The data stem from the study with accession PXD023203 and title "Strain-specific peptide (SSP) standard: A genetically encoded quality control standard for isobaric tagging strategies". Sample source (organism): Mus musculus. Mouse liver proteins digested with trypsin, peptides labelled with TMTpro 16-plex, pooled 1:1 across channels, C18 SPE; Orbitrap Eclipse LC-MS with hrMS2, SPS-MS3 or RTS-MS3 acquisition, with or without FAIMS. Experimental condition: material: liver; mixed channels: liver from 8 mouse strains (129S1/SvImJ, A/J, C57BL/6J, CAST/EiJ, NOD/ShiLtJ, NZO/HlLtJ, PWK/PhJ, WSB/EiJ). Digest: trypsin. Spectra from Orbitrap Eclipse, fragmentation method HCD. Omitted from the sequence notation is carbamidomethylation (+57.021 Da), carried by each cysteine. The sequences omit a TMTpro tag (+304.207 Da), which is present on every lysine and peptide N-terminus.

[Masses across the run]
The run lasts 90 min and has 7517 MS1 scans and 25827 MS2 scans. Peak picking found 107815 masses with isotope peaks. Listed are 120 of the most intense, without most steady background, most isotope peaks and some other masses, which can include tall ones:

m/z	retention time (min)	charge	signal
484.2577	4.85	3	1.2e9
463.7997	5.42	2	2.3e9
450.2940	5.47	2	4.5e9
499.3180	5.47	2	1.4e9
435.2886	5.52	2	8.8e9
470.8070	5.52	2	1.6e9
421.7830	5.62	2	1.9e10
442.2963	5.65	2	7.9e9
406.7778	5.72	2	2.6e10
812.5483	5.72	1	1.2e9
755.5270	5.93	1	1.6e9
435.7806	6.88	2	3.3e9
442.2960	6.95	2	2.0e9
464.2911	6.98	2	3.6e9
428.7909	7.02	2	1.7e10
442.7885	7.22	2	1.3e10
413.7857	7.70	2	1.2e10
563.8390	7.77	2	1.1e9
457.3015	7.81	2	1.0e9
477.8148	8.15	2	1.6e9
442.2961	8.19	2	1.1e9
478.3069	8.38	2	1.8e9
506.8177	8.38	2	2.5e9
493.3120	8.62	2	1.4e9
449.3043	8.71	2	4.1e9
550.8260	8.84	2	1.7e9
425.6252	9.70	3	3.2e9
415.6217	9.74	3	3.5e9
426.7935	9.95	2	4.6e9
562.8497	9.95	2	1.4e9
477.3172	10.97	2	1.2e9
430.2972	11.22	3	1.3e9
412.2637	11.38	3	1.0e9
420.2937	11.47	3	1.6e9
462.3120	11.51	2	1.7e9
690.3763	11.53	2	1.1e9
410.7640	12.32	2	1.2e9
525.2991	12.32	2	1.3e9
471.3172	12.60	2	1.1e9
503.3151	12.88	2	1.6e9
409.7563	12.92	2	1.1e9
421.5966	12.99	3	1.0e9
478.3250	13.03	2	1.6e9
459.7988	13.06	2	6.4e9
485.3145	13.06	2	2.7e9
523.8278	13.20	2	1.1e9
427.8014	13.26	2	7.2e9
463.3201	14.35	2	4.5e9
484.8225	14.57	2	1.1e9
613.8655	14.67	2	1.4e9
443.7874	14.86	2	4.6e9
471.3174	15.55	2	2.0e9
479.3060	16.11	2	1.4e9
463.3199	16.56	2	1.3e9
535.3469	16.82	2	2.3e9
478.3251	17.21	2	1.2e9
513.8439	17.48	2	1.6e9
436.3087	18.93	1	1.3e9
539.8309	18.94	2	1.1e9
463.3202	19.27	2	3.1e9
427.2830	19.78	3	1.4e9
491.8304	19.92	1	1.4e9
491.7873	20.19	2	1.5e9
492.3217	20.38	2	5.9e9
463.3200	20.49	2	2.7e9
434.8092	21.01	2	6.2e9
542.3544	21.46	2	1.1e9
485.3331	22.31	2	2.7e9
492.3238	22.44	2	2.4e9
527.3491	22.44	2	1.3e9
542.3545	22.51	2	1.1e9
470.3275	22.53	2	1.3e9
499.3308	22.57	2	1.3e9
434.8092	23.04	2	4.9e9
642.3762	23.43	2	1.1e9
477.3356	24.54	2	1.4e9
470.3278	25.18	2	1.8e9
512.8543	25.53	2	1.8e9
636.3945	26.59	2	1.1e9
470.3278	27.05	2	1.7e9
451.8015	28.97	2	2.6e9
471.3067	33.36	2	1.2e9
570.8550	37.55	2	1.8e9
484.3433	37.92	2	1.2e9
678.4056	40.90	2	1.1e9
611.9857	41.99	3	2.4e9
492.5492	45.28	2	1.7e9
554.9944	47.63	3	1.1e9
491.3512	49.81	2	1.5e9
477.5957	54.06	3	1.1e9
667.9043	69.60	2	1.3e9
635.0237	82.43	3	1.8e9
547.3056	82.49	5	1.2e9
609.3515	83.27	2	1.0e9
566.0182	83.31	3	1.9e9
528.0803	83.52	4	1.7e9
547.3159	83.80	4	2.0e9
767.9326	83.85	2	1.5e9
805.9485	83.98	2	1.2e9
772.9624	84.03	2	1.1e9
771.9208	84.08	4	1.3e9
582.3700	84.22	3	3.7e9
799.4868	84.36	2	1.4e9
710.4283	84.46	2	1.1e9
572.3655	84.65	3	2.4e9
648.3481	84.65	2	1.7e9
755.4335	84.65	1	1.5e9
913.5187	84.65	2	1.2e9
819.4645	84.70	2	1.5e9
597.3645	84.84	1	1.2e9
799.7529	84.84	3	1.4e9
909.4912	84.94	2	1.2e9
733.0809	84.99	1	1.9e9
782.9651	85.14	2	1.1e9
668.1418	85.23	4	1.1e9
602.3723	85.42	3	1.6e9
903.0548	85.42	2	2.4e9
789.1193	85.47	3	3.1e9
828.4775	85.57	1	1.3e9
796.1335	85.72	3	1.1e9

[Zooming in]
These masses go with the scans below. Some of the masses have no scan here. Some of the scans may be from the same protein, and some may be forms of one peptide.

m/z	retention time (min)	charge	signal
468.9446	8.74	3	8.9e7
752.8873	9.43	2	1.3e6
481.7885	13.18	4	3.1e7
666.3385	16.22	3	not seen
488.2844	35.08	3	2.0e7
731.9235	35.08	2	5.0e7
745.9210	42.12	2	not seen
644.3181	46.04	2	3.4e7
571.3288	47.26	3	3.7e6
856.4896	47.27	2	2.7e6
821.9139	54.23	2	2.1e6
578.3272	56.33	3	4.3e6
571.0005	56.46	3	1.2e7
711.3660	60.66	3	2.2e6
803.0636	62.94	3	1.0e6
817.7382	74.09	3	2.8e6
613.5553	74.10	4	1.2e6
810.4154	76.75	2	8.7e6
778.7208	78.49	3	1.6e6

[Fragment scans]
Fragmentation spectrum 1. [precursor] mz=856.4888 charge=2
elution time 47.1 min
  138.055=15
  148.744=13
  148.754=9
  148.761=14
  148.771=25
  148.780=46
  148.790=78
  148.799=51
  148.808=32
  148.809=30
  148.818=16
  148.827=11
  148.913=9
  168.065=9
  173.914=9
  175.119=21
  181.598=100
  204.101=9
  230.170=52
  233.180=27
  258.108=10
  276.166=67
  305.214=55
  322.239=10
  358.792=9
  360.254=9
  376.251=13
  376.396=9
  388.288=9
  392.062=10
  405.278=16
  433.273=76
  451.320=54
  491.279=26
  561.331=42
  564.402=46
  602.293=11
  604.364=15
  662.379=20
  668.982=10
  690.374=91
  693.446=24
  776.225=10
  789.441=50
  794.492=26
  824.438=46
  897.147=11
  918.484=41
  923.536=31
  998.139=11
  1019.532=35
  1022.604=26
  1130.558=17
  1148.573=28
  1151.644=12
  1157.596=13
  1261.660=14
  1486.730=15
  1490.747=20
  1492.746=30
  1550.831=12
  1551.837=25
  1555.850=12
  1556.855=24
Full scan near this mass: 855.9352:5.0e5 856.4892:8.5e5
Top candidate: QQEVETELK
Certainty: 99%
Matched peaks:
| m/z | ion |
|---|---|
| 305.21 | intact tag |
| 405.28 | a1 |
| 433.27 | b1 |
| 451.32 | y1 |
| 561.33 | b2 |
| 564.40 | y2 |
| 662.38 | a3 |
| 690.37 | b3 |
| 693.45 | y3 |
| 789.44 | b4 |
| 794.49 | y4 |
| 918.48 | b5 |
| 923.54 | y5 |
| 1019.53 | b6 |
| 1022.60 | y6 |
| 1130.56 | b7-H2O |
| 1148.57 | b7 |
| 1151.64 | y7 |
| 1261.66 | b8 |

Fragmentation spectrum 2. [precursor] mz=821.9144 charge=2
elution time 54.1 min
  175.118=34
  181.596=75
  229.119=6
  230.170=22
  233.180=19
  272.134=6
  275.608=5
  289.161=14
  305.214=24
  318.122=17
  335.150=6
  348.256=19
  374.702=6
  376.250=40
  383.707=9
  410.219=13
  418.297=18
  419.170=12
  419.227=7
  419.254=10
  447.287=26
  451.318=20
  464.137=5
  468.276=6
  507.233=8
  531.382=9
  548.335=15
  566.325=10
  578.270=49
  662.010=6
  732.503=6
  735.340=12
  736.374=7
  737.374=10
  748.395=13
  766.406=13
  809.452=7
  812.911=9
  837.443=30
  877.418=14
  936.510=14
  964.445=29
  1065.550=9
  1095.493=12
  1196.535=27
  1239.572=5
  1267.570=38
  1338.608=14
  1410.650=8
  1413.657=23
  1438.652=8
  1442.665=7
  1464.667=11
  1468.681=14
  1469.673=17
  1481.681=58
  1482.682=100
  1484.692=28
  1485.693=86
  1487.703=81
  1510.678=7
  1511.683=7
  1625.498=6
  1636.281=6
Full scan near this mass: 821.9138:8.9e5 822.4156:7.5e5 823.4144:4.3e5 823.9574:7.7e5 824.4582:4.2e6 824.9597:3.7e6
Top candidate: AATMSAVEAATCR
Certainty: 99%
Matched peaks:
| m/z | ion |
|---|---|
| 175.12 | y1 |
| 305.21 | intact tag |
| 318.12 | y2-NH3 |
| 335.15 | y2 |
| 348.26 | a1 |
| 376.25 | b1 |
| 419.17 | y3-NH3 |
| 447.29 | b2 |
| 507.23 | y4 |
| 548.34 | b3 |
| 578.27 | y5 |
| 748.40 | b5-H2O |
| 766.41 | b5 |
| 809.45 | a6 |
| 812.91 | prec-H2O²⁺ |
| 837.44 | b6 |
| 877.42 | y8 |
| 936.51 | b7 |
| 964.45 | y9 |
| 1065.55 | b8 |
| 1095.49 | y10 |
| 1196.54 | y11 |
| 1267.57 | y12 |

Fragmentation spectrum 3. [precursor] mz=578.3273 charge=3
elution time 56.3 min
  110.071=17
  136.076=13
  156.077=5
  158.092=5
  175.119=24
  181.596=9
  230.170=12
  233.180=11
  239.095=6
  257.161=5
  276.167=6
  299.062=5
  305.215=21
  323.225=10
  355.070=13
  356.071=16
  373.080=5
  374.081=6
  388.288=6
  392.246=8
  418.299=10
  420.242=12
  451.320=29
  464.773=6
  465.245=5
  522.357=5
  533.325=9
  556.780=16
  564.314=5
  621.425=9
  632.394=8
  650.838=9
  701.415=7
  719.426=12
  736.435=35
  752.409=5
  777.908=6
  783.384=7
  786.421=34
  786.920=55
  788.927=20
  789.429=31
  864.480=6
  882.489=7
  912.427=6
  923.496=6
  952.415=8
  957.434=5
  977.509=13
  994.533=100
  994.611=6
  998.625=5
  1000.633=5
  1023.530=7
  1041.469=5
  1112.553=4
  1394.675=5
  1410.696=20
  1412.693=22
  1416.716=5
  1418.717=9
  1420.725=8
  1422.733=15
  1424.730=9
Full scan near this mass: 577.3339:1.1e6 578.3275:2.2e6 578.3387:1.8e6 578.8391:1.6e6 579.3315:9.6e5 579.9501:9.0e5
Top candidate: SANVEAVDVAK, carrying a sodium ion in place of a proton (+21.982 Da) at an undetermined site
Certainty: 40%
Matched peaks:
| m/z | ion |
|---|---|
| 305.22 | intact tag |
| 392.25 | b1 |
| 451.32 | y1 |
| 464.77 | y6²⁺ |
| 522.36 | y2 |
| 621.43 | y3 |
| 1112.55 | b8 |

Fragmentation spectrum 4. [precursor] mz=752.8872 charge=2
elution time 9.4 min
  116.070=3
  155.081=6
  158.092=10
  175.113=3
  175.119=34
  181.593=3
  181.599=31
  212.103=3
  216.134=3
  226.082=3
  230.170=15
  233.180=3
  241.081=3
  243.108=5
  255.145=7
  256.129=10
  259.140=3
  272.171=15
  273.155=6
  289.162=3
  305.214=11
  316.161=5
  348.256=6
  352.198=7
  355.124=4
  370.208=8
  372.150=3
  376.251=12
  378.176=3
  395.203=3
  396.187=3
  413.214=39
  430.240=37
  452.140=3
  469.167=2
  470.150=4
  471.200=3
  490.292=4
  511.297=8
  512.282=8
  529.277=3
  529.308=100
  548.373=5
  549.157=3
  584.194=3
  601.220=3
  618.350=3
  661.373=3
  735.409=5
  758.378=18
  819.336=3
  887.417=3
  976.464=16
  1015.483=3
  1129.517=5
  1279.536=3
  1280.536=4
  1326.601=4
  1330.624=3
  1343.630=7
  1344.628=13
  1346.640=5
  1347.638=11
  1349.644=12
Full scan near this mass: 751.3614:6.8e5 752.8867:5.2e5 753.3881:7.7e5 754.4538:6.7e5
Top candidate: ANQEGGDVPGTR
Certainty: 99%
Matched peaks:
| m/z | ion |
|---|---|
| 155.08 | int(PG) |
| 158.09 | y1-NH3 |
| 175.12 | y1 |
| 243.11 | int(NQ) |
| 256.13 | int(PGT) |
| 259.14 | y2-NH3 |
| 305.21 | intact tag |
| 316.16 | y3-NH3 |
| 348.26 | a1 |
| 372.15 | int(NQE) |
| 376.25 | b1 |
| 413.21 | y4-NH3 |
| 430.24 | y4 |
| 490.29 | b2 |
| 511.30 | y5-H2O |
| 512.28 | y5-NH3 |
| 529.31 | y5 |
| 618.35 | b3 |
| 758.38 | y8 |
| 887.42 | y9 |
| 976.46 | b7 |
| 1015.48 | y10 |
| 1129.52 | y11 |

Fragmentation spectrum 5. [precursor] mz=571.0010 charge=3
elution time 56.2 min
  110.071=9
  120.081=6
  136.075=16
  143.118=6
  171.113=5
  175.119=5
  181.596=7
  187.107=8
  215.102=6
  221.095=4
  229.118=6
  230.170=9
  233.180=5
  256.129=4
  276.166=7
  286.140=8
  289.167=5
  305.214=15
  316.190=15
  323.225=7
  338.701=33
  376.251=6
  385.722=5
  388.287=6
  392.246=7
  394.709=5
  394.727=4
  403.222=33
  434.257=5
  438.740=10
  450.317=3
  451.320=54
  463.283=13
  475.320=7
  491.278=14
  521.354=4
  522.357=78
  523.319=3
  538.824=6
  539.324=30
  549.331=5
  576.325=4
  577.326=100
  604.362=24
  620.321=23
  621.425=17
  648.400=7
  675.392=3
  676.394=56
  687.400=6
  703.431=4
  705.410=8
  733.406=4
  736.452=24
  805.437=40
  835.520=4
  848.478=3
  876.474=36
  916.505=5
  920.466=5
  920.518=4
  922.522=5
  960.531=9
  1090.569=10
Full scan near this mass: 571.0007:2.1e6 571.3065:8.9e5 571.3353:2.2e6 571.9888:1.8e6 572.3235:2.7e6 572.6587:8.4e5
Top candidate: SANVEAVDVAK
Certainty: 99%
Matched peaks:
| m/z | ion |
|---|---|
| 143.12 | int(AV-CO) |
| 171.11 | int(AV) |
| 187.11 | int(VD-CO) |
| 215.10 | int(VD) |
| 229.12 | int(VE) |
| 286.14 | int(AVD) |
| 305.21 | intact tag |
| 392.25 | b1 |
| 451.32 | y1 |
| 463.28 | b2 |
| 522.36 | y2 |
| 549.33 | a3 |
| 577.33 | b3 |
| 621.43 | y3 |
| 648.40 | a4 |
| 676.39 | b4 |
| 736.45 | y4 |
| 805.44 | b5 |
| 835.52 | y5 |
| 848.48 | a6 |
| 876.47 | b6 |
| 1090.57 | b8 |

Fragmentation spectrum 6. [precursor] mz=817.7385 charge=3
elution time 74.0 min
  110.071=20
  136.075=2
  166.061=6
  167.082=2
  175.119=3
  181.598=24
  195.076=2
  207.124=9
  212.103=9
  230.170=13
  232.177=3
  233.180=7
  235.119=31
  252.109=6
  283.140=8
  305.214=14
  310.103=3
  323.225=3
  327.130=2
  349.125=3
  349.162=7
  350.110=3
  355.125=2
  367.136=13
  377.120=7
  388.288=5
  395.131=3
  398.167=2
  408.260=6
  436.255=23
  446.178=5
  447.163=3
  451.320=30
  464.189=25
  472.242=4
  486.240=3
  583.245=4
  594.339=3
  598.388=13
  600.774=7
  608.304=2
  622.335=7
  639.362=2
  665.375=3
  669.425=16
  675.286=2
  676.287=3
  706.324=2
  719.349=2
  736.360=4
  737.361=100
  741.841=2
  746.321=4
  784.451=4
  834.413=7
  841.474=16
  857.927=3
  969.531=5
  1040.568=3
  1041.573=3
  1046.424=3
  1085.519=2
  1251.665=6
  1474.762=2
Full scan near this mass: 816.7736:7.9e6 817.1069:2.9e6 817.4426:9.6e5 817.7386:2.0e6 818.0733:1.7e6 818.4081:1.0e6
Top candidate: MWDPHNDPNAQGDAFK
Certainty: 99%
Matched peaks:
| m/z | ion |
|---|---|
| 110.07 | imm(H) |
| 207.12 | int(PH-CO) |
| 212.10 | int(PN) |
| 235.12 | int(PH) |
| 252.11 | int(HN) |
| 283.14 | int(PNA) |
| 305.21 | intact tag |
| 327.13 | int(NDP) |
| 349.16 | int(PHN) |
| 367.14 | int(HND) |
| 398.17 | int(DPNA) |
| 408.26 | a1 |
| 436.26 | b1 |
| 451.32 | y1 |
| 464.19 | int(DPHN) |
| 486.24 | b5²⁺ |
| 583.25 | int(PNAQGD) |
| 594.34 | a2 |
| 598.39 | y2 |
| 600.77 | b7²⁺ |
| 622.34 | b2 |
| 669.43 | y3 |
| 675.29 | int(PHNDPN) |
| 706.32 | b9²⁺ |
| 719.35 | b3-H2O |
| 737.36 | b3 |
| 741.84 | b10²⁺ |
| 784.45 | y4 |
| 834.41 | b4 |
| 841.47 | y5 |
| 857.93 | y13²⁺ |
| 969.53 | y6 |
| 1040.57 | y7 |
| 1041.57 | y7+i |
| 1085.52 | b6 |
| 1251.67 | y9 |

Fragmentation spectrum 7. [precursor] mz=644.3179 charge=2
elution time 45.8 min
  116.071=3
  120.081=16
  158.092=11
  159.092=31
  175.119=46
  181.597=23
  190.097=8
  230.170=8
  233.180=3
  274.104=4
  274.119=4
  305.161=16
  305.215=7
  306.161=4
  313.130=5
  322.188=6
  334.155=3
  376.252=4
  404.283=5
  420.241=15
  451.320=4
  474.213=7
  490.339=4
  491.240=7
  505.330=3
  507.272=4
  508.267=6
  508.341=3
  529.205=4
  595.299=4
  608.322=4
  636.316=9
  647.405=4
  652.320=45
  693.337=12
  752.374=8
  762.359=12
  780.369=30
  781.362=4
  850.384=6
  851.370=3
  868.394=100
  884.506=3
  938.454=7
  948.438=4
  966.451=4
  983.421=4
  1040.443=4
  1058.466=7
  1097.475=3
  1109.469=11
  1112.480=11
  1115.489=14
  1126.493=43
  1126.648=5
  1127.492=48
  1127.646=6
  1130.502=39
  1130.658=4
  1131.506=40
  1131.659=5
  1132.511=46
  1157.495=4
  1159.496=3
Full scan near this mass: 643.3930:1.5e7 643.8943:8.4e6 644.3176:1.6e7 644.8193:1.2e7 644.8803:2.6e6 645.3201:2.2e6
Top candidate: DSEGSWFR
Certainty: 99%
Matched peaks:
| m/z | ion |
|---|---|
| 120.08 | imm(F) |
| 158.09 | y1-NH3 |
| 159.09 | imm(W) |
| 175.12 | y1 |
| 274.10 | int(SEG) |
| 274.12 | int(SW) |
| 305.16 | y2-NH3 |
| 305.22 | intact tag |
| 306.16 | int(WF-CO) |
| 322.19 | y2 |
| 334.16 | int(WF) |
| 420.24 | b1 |
| 491.24 | y3-NH3 |
| 507.27 | b2 |
| 508.27 | y3 |
| 595.30 | y4 |
| 608.32 | a3 |
| 636.32 | b3 |
| 652.32 | y5 |
| 693.34 | b4 |
| 752.37 | a5 |
| 762.36 | b5-H2O |
| 780.37 | b5 |
| 781.36 | y6 |
| 850.38 | y7-H2O |
| 851.37 | y7-NH3 |
| 868.39 | y7 |
| 938.45 | a6 |
| 948.44 | b6-H2O |
| 966.45 | b6 |

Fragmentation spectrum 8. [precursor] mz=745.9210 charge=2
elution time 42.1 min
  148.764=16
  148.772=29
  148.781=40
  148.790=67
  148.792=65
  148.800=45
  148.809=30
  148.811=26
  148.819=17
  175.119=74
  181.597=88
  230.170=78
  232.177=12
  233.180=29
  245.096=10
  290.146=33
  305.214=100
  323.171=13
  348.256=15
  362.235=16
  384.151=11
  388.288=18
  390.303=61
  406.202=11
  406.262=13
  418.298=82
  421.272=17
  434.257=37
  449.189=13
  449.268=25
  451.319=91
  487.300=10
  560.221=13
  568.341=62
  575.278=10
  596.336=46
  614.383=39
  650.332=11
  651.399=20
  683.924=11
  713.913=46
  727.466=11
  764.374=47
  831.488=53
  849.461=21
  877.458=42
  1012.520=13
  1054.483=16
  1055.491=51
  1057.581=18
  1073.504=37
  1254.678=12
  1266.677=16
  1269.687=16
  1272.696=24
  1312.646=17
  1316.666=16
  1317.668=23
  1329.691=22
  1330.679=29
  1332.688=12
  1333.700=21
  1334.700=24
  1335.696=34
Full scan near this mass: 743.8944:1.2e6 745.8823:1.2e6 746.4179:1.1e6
Top candidate: ETS[Formyl]NLYK
Certainty: 50%
Other candidates: ET[Formyl]SNLYK (prob. 40%)
The site of the modification is ambiguous.
Matched peaks, assuming the first:
| m/z | ion |
|---|---|
| 305.21 | intact tag |
| 406.26 | a1 |
| 434.26 | b1 |
| 451.32 | y1 |
| 614.38 | y2 |
| 650.33 | b3 |
| 727.47 | y3 |
| 764.37 | b4 |
| 849.46 | a5 |
| 877.46 | b5 |
| 1057.58 | y6 |

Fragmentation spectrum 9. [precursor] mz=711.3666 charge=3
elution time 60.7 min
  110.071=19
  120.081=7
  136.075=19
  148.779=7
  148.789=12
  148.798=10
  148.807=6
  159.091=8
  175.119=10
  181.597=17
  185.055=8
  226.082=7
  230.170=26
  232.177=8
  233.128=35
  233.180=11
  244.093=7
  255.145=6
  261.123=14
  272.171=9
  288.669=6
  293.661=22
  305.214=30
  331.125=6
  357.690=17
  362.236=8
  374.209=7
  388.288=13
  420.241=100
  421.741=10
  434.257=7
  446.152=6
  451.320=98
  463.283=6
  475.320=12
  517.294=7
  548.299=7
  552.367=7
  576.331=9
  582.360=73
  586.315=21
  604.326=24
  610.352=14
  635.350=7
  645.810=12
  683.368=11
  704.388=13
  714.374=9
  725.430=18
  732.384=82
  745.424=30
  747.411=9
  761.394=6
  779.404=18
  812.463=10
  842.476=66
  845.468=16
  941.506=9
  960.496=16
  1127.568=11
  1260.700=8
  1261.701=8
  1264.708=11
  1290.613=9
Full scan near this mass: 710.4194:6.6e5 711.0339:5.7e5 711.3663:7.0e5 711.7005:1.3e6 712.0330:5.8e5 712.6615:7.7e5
Top candidate: DPSQIDSNEPYMK
Certainty: 99%
Matched peaks:
| m/z | ion |
|---|---|
| 136.08 | imm(Y) |
| 226.08 | int(NE-H2O) |
| 233.13 | int(PY-CO) |
| 244.09 | int(NE) |
| 261.12 | int(PY) |
| 305.21 | intact tag |
| 331.13 | int(SNE) |
| 420.24 | b1 |
| 421.74 | y4²⁺ |
| 446.15 | int(DSNE) |
| 451.32 | y1 |
| 517.29 | b2 |
| 576.33 | a3 |
| 582.36 | y2 |
| 586.32 | b3-H2O |
| 604.33 | b3 |
| 704.39 | a4 |
| 714.37 | b4-H2O |
| 732.38 | b4 |
| 745.42 | y3 |
| 842.48 | y4 |
| 845.47 | b5 |
| 960.50 | b6 |
| 1290.61 | b9 |

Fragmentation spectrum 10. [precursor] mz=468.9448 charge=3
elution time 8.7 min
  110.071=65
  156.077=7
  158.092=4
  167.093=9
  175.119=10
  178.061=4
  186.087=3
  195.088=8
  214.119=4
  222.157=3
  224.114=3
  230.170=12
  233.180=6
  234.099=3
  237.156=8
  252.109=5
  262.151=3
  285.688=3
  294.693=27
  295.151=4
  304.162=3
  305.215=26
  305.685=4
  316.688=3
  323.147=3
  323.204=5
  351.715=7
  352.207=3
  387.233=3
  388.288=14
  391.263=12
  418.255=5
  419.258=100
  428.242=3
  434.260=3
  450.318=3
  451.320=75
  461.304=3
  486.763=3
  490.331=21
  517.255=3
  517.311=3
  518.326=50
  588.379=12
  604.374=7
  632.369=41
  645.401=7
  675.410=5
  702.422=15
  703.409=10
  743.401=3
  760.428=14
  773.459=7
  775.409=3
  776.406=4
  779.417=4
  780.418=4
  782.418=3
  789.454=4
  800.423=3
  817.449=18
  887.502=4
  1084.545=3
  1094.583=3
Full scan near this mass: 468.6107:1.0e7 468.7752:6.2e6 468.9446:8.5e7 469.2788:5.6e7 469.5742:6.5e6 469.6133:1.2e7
Top candidate: NVNAGGHK
Certainty: 99%
Matched peaks:
| m/z | ion |
|---|---|
| 110.07 | imm(H) |
| 158.09 | int(NA-CO) |
| 167.09 | int(GH-CO) |
| 186.09 | int(NA) |
| 195.09 | int(GH) |
| 214.12 | int(VN) |
| 252.11 | int(GGH) |
| 294.69 | y2²⁺ |
| 305.22 | intact tag |
| 323.15 | int(AGGH) |
| 323.20 | y3²⁺ |
| 351.72 | y4²⁺ |
| 387.23 | y5²⁺ |
| 391.26 | a1 |
| 419.26 | b1 |
| 451.32 | y1 |
| 490.33 | a2 |
| 518.33 | b2 |
| 588.38 | y2 |
| 604.37 | a3 |
| 632.37 | b3 |
| 645.40 | y3 |
| 675.41 | a4 |
| 702.42 | y4 |
| 703.41 | b4 |
| 743.40 | b5-NH3 |
| 760.43 | b5 |
| 773.46 | y5 |
| 789.45 | a6 |
| 800.42 | b6-NH3 |
| 817.45 | b6 |
| 887.50 | y6 |

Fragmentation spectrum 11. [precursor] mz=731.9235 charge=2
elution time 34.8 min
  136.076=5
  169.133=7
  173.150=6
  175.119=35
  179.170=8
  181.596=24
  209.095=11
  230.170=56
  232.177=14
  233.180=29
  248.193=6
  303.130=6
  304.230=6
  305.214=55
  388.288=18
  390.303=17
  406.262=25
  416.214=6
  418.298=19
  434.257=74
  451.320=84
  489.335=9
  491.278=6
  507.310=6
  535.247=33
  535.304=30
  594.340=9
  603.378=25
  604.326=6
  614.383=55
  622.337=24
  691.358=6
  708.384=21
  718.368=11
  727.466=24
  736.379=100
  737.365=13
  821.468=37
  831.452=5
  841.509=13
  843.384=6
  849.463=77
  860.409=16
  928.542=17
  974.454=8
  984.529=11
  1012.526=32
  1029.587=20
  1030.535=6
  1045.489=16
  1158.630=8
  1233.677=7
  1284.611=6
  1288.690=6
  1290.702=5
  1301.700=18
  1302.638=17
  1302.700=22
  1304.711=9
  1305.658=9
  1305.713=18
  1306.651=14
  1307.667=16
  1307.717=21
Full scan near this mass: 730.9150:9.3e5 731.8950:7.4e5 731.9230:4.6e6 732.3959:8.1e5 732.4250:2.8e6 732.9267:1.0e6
Top candidate: ETSNLYK
Certainty: 99%
Matched peaks:
| m/z | ion |
|---|---|
| 136.08 | imm(Y) |
| 303.13 | int(TSN) |
| 305.21 | intact tag |
| 406.26 | a1 |
| 416.21 | int(TSNL) |
| 434.26 | b1 |
| 451.32 | y1 |
| 507.31 | a2 |
| 535.30 | b2 |
| 594.34 | a3 |
| 604.33 | b3-H2O |
| 614.38 | y2 |
| 622.34 | b3 |
| 708.38 | a4 |
| 718.37 | b4-H2O |
| 727.47 | y3 |
| 736.38 | b4 |
| 821.47 | a5 |
| 831.45 | b5-H2O |
| 841.51 | y4 |
| 849.46 | b5 |
| 928.54 | y5 |
| 984.53 | a6 |
| 1012.53 | b6 |
| 1029.59 | y6 |

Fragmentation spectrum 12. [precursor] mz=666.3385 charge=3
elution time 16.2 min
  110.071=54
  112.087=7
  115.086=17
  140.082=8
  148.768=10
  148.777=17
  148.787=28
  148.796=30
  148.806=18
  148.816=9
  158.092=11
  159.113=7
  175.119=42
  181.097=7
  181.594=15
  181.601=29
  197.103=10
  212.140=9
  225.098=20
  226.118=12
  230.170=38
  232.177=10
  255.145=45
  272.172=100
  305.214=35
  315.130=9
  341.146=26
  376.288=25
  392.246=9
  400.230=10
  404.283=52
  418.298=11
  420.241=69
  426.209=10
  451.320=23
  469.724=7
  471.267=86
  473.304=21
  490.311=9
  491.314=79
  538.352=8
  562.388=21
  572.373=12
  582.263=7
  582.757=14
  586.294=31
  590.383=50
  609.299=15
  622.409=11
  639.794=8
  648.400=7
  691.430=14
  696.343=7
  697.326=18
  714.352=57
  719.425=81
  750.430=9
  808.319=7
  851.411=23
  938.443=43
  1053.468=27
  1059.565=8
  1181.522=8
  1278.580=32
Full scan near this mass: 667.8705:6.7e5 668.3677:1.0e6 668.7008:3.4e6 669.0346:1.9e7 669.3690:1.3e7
Top candidate: VSVEPQDSHQDAQPR
Certainty: 99%
Matched peaks:
| m/z | ion |
|---|---|
| 110.07 | imm(H) |
| 112.09 | imm(R-NH3) |
| 158.09 | y1-NH3 |
| 175.12 | y1 |
| 197.10 | int(SH-CO) |
| 225.10 | int(SH) |
| 226.12 | int(PQ) |
| 255.15 | y2-NH3 |
| 272.17 | y2 |
| 305.21 | intact tag |
| 315.13 | int(QDA) |
| 341.15 | int(PQD) |
| 376.29 | a1 |
| 400.23 | y3 |
| 404.28 | b1 |
| 426.21 | y7²⁺ |
| 469.72 | y8²⁺ |
| 471.27 | y4 |
| 473.30 | b2-H2O |
| 491.31 | b2 |
| 562.39 | a3 |
| 572.37 | b3-H2O |
| 582.26 | y10-H2O²⁺ |
| 582.76 | y10-NH3²⁺ |
| 586.29 | y5 |
| 590.38 | b3 |
| 639.79 | y11²⁺ |
| 691.43 | a4 |
| 696.34 | y6-H2O |
| 697.33 | y6-NH3 |
| 714.35 | y6 |
| 719.43 | b4 |
| 851.41 | y7 |
| 938.44 | y8 |
| 1053.47 | y9 |
| 1059.57 | b7 |
| 1181.52 | y10 |
| 1278.58 | y11 |

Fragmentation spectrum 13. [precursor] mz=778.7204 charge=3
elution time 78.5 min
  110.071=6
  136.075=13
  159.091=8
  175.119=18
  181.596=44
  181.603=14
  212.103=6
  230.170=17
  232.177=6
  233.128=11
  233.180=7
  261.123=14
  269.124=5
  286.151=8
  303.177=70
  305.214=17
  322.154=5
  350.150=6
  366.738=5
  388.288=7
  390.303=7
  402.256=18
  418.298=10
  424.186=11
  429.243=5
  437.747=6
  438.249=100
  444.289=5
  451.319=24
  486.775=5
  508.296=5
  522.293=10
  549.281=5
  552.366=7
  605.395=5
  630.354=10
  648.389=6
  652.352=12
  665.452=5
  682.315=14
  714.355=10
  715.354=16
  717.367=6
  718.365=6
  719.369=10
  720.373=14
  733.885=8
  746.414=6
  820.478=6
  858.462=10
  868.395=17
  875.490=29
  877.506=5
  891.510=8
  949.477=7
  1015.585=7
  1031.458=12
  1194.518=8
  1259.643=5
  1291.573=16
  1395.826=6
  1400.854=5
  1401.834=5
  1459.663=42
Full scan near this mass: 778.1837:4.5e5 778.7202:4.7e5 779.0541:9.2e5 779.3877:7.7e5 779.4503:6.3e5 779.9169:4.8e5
Top candidate: REGIDPAPYYWYTDQR
Certainty: 99%
Matched peaks:
| m/z | ion |
|---|---|
| 136.08 | imm(Y) |
| 159.09 | imm(W) |
| 175.12 | y1 |
| 233.13 | int(PY-CO) |
| 261.12 | int(PY) |
| 286.15 | y2-NH3 |
| 303.18 | y2 |
| 305.21 | intact tag |
| 322.15 | int(YW-CO) |
| 350.15 | int(YW) |
| 424.19 | int(PYY) |
| 429.24 | b5-H2O²⁺ |
| 438.25 | b5²⁺ |
| 486.78 | b6²⁺ |
| 522.29 | b7²⁺ |
| 630.35 | b3-NH3 |
| 652.35 | b9²⁺ |
| 682.32 | y5 |
| 733.89 | b10²⁺ |
| 858.46 | b5-NH3 |
| 868.40 | y6 |
| 875.49 | b5 |
| 1031.46 | y7 |
| 1194.52 | y8 |
| 1291.57 | y9 |
| 1459.66 | y11 |

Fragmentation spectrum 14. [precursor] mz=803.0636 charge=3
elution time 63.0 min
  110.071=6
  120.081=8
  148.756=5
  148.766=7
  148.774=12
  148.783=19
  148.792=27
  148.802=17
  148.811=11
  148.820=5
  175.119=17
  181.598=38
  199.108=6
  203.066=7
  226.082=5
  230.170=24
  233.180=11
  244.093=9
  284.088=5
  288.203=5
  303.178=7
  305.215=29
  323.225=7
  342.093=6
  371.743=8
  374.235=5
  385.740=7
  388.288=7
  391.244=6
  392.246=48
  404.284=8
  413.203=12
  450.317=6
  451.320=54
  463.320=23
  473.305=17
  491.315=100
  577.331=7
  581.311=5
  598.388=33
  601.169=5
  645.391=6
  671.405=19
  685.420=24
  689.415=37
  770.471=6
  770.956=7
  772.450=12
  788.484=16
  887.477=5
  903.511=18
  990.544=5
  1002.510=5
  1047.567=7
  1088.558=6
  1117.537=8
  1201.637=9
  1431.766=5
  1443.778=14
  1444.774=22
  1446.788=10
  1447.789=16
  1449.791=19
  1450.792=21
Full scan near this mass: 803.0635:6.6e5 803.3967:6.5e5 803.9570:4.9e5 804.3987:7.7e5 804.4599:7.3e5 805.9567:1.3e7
Top candidate: SVPTVDSGNEDDDSSFK
Certainty: 99%
Matched peaks:
| m/z | ion |
|---|---|
| 120.08 | imm(F) |
| 199.11 | int(PT) |
| 203.07 | int(DS) |
| 226.08 | int(NE-H2O) |
| 244.09 | int(NE) |
| 305.22 | intact tag |
| 392.25 | b1 |
| 413.20 | int(PTVD) |
| 451.32 | y1 |
| 463.32 | a2 |
| 473.31 | b2-H2O |
| 491.32 | b2 |
| 598.39 | y2 |
| 671.41 | b4-H2O |
| 685.42 | y3 |
| 689.42 | b4 |
| 770.47 | b5-H2O |
| 772.45 | y4 |
| 788.48 | b5 |
| 887.48 | y5 |
| 903.51 | b6 |
| 990.54 | b7 |
| 1002.51 | y6 |
| 1047.57 | b8 |
| 1117.54 | y7 |

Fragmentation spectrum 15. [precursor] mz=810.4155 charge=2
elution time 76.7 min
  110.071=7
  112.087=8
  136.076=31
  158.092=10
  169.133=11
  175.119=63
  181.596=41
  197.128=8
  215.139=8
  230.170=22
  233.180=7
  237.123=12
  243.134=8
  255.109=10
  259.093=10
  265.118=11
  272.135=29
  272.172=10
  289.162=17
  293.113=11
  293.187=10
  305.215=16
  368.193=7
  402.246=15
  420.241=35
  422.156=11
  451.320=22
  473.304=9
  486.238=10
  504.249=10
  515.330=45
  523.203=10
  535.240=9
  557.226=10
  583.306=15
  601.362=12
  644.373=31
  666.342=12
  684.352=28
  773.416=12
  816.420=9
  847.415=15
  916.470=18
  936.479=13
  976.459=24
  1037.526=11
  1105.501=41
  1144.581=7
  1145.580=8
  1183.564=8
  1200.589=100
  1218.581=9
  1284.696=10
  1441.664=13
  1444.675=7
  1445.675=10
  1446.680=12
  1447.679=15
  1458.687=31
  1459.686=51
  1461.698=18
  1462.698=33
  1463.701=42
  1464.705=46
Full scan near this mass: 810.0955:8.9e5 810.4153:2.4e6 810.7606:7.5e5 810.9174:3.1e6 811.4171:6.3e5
Top candidate: DYTYEELLNR
Certainty: 99%
Matched peaks:
| m/z | ion |
|---|---|
| 112.09 | imm(R-NH3) |
| 136.08 | imm(Y) |
| 158.09 | y1-NH3 |
| 175.12 | y1 |
| 215.14 | int(EL-CO) |
| 237.12 | int(YT-CO) |
| 243.13 | int(EL) |
| 259.09 | int(EE) |
| 265.12 | int(YT) |
| 272.14 | y2-NH3 |
| 289.16 | y2 |
| 293.11 | int(YE) |
| 305.22 | intact tag |
| 402.25 | y3 |
| 420.24 | b1 |
| 422.16 | int(YEE) |
| 515.33 | y4 |
| 523.20 | int(TYEE) |
| 535.24 | int(YEEL) |
| 557.23 | int(YTYE) |
| 583.31 | b2 |
| 644.37 | y5 |
| 666.34 | b3-H2O |
| 684.35 | b3 |
| 773.42 | y6 |
| 847.42 | b4 |
| 936.48 | y7 |
| 976.46 | b5 |
| 1037.53 | y8 |
| 1105.50 | b6 |
| 1183.56 | y9-NH3 |
| 1200.59 | y9 |
| 1218.58 | b7 |

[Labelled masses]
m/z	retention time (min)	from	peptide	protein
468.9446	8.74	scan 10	NVNAGGHK	Vdac1
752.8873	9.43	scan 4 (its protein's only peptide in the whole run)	ANQEGGDVPGTR	Ldlrap1 (rests on one peptide)
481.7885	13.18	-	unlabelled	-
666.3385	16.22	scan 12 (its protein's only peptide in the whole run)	VSVEPQDSHQDAQPR	Slco2b1 (rests on one peptide)
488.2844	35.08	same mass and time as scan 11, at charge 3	ETSNLYK	Nipsnap1
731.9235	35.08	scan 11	ETSNLYK	Nipsnap1
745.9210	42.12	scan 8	ETS[Formyl]NLYK (site uncertain)	Nipsnap1
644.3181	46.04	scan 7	DSEGSWFR	Nipsnap1
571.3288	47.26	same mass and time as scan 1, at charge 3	QQEVETELK	Snrnp70
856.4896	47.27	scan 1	QQEVETELK	Snrnp70
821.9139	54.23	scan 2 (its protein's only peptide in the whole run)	AATMSAVEAATCR	Pycr3 (rests on one peptide)
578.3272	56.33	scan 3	SANVEAVDVAK, carrying a sodium ion in place of a proton (+21.982 Da) at an undetermined site (only a guess)	Gldc, if the peptide is right
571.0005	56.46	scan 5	SANVEAVDVAK	Gldc
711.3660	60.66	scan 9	DPSQIDSNEPYMK	Eif3i
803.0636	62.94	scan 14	SVPTVDSGNEDDDSSFK	Eif5b
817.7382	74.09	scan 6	MWDPHNDPNAQGDAFK	Snrnp70
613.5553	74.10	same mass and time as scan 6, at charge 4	MWDPHNDPNAQGDAFK	Snrnp70
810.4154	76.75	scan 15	DYTYEELLNR	Eif2s2
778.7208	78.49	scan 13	REGIDPAPYYWYTDQR	Nars1

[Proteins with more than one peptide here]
- Scans 1 and 6: 2 peptides of U1 small nuclear ribonucleoprotein 70 kDa (Snrnp70, Q62376). These scans cover residues 79-103 of its 448 residues.
- Scans 7, 8 and 11: 2 peptides of Protein NipSnap homolog 1 (Nipsnap1, O55125). These scans cover residues 38-45 and 67-73 of its 284 residues.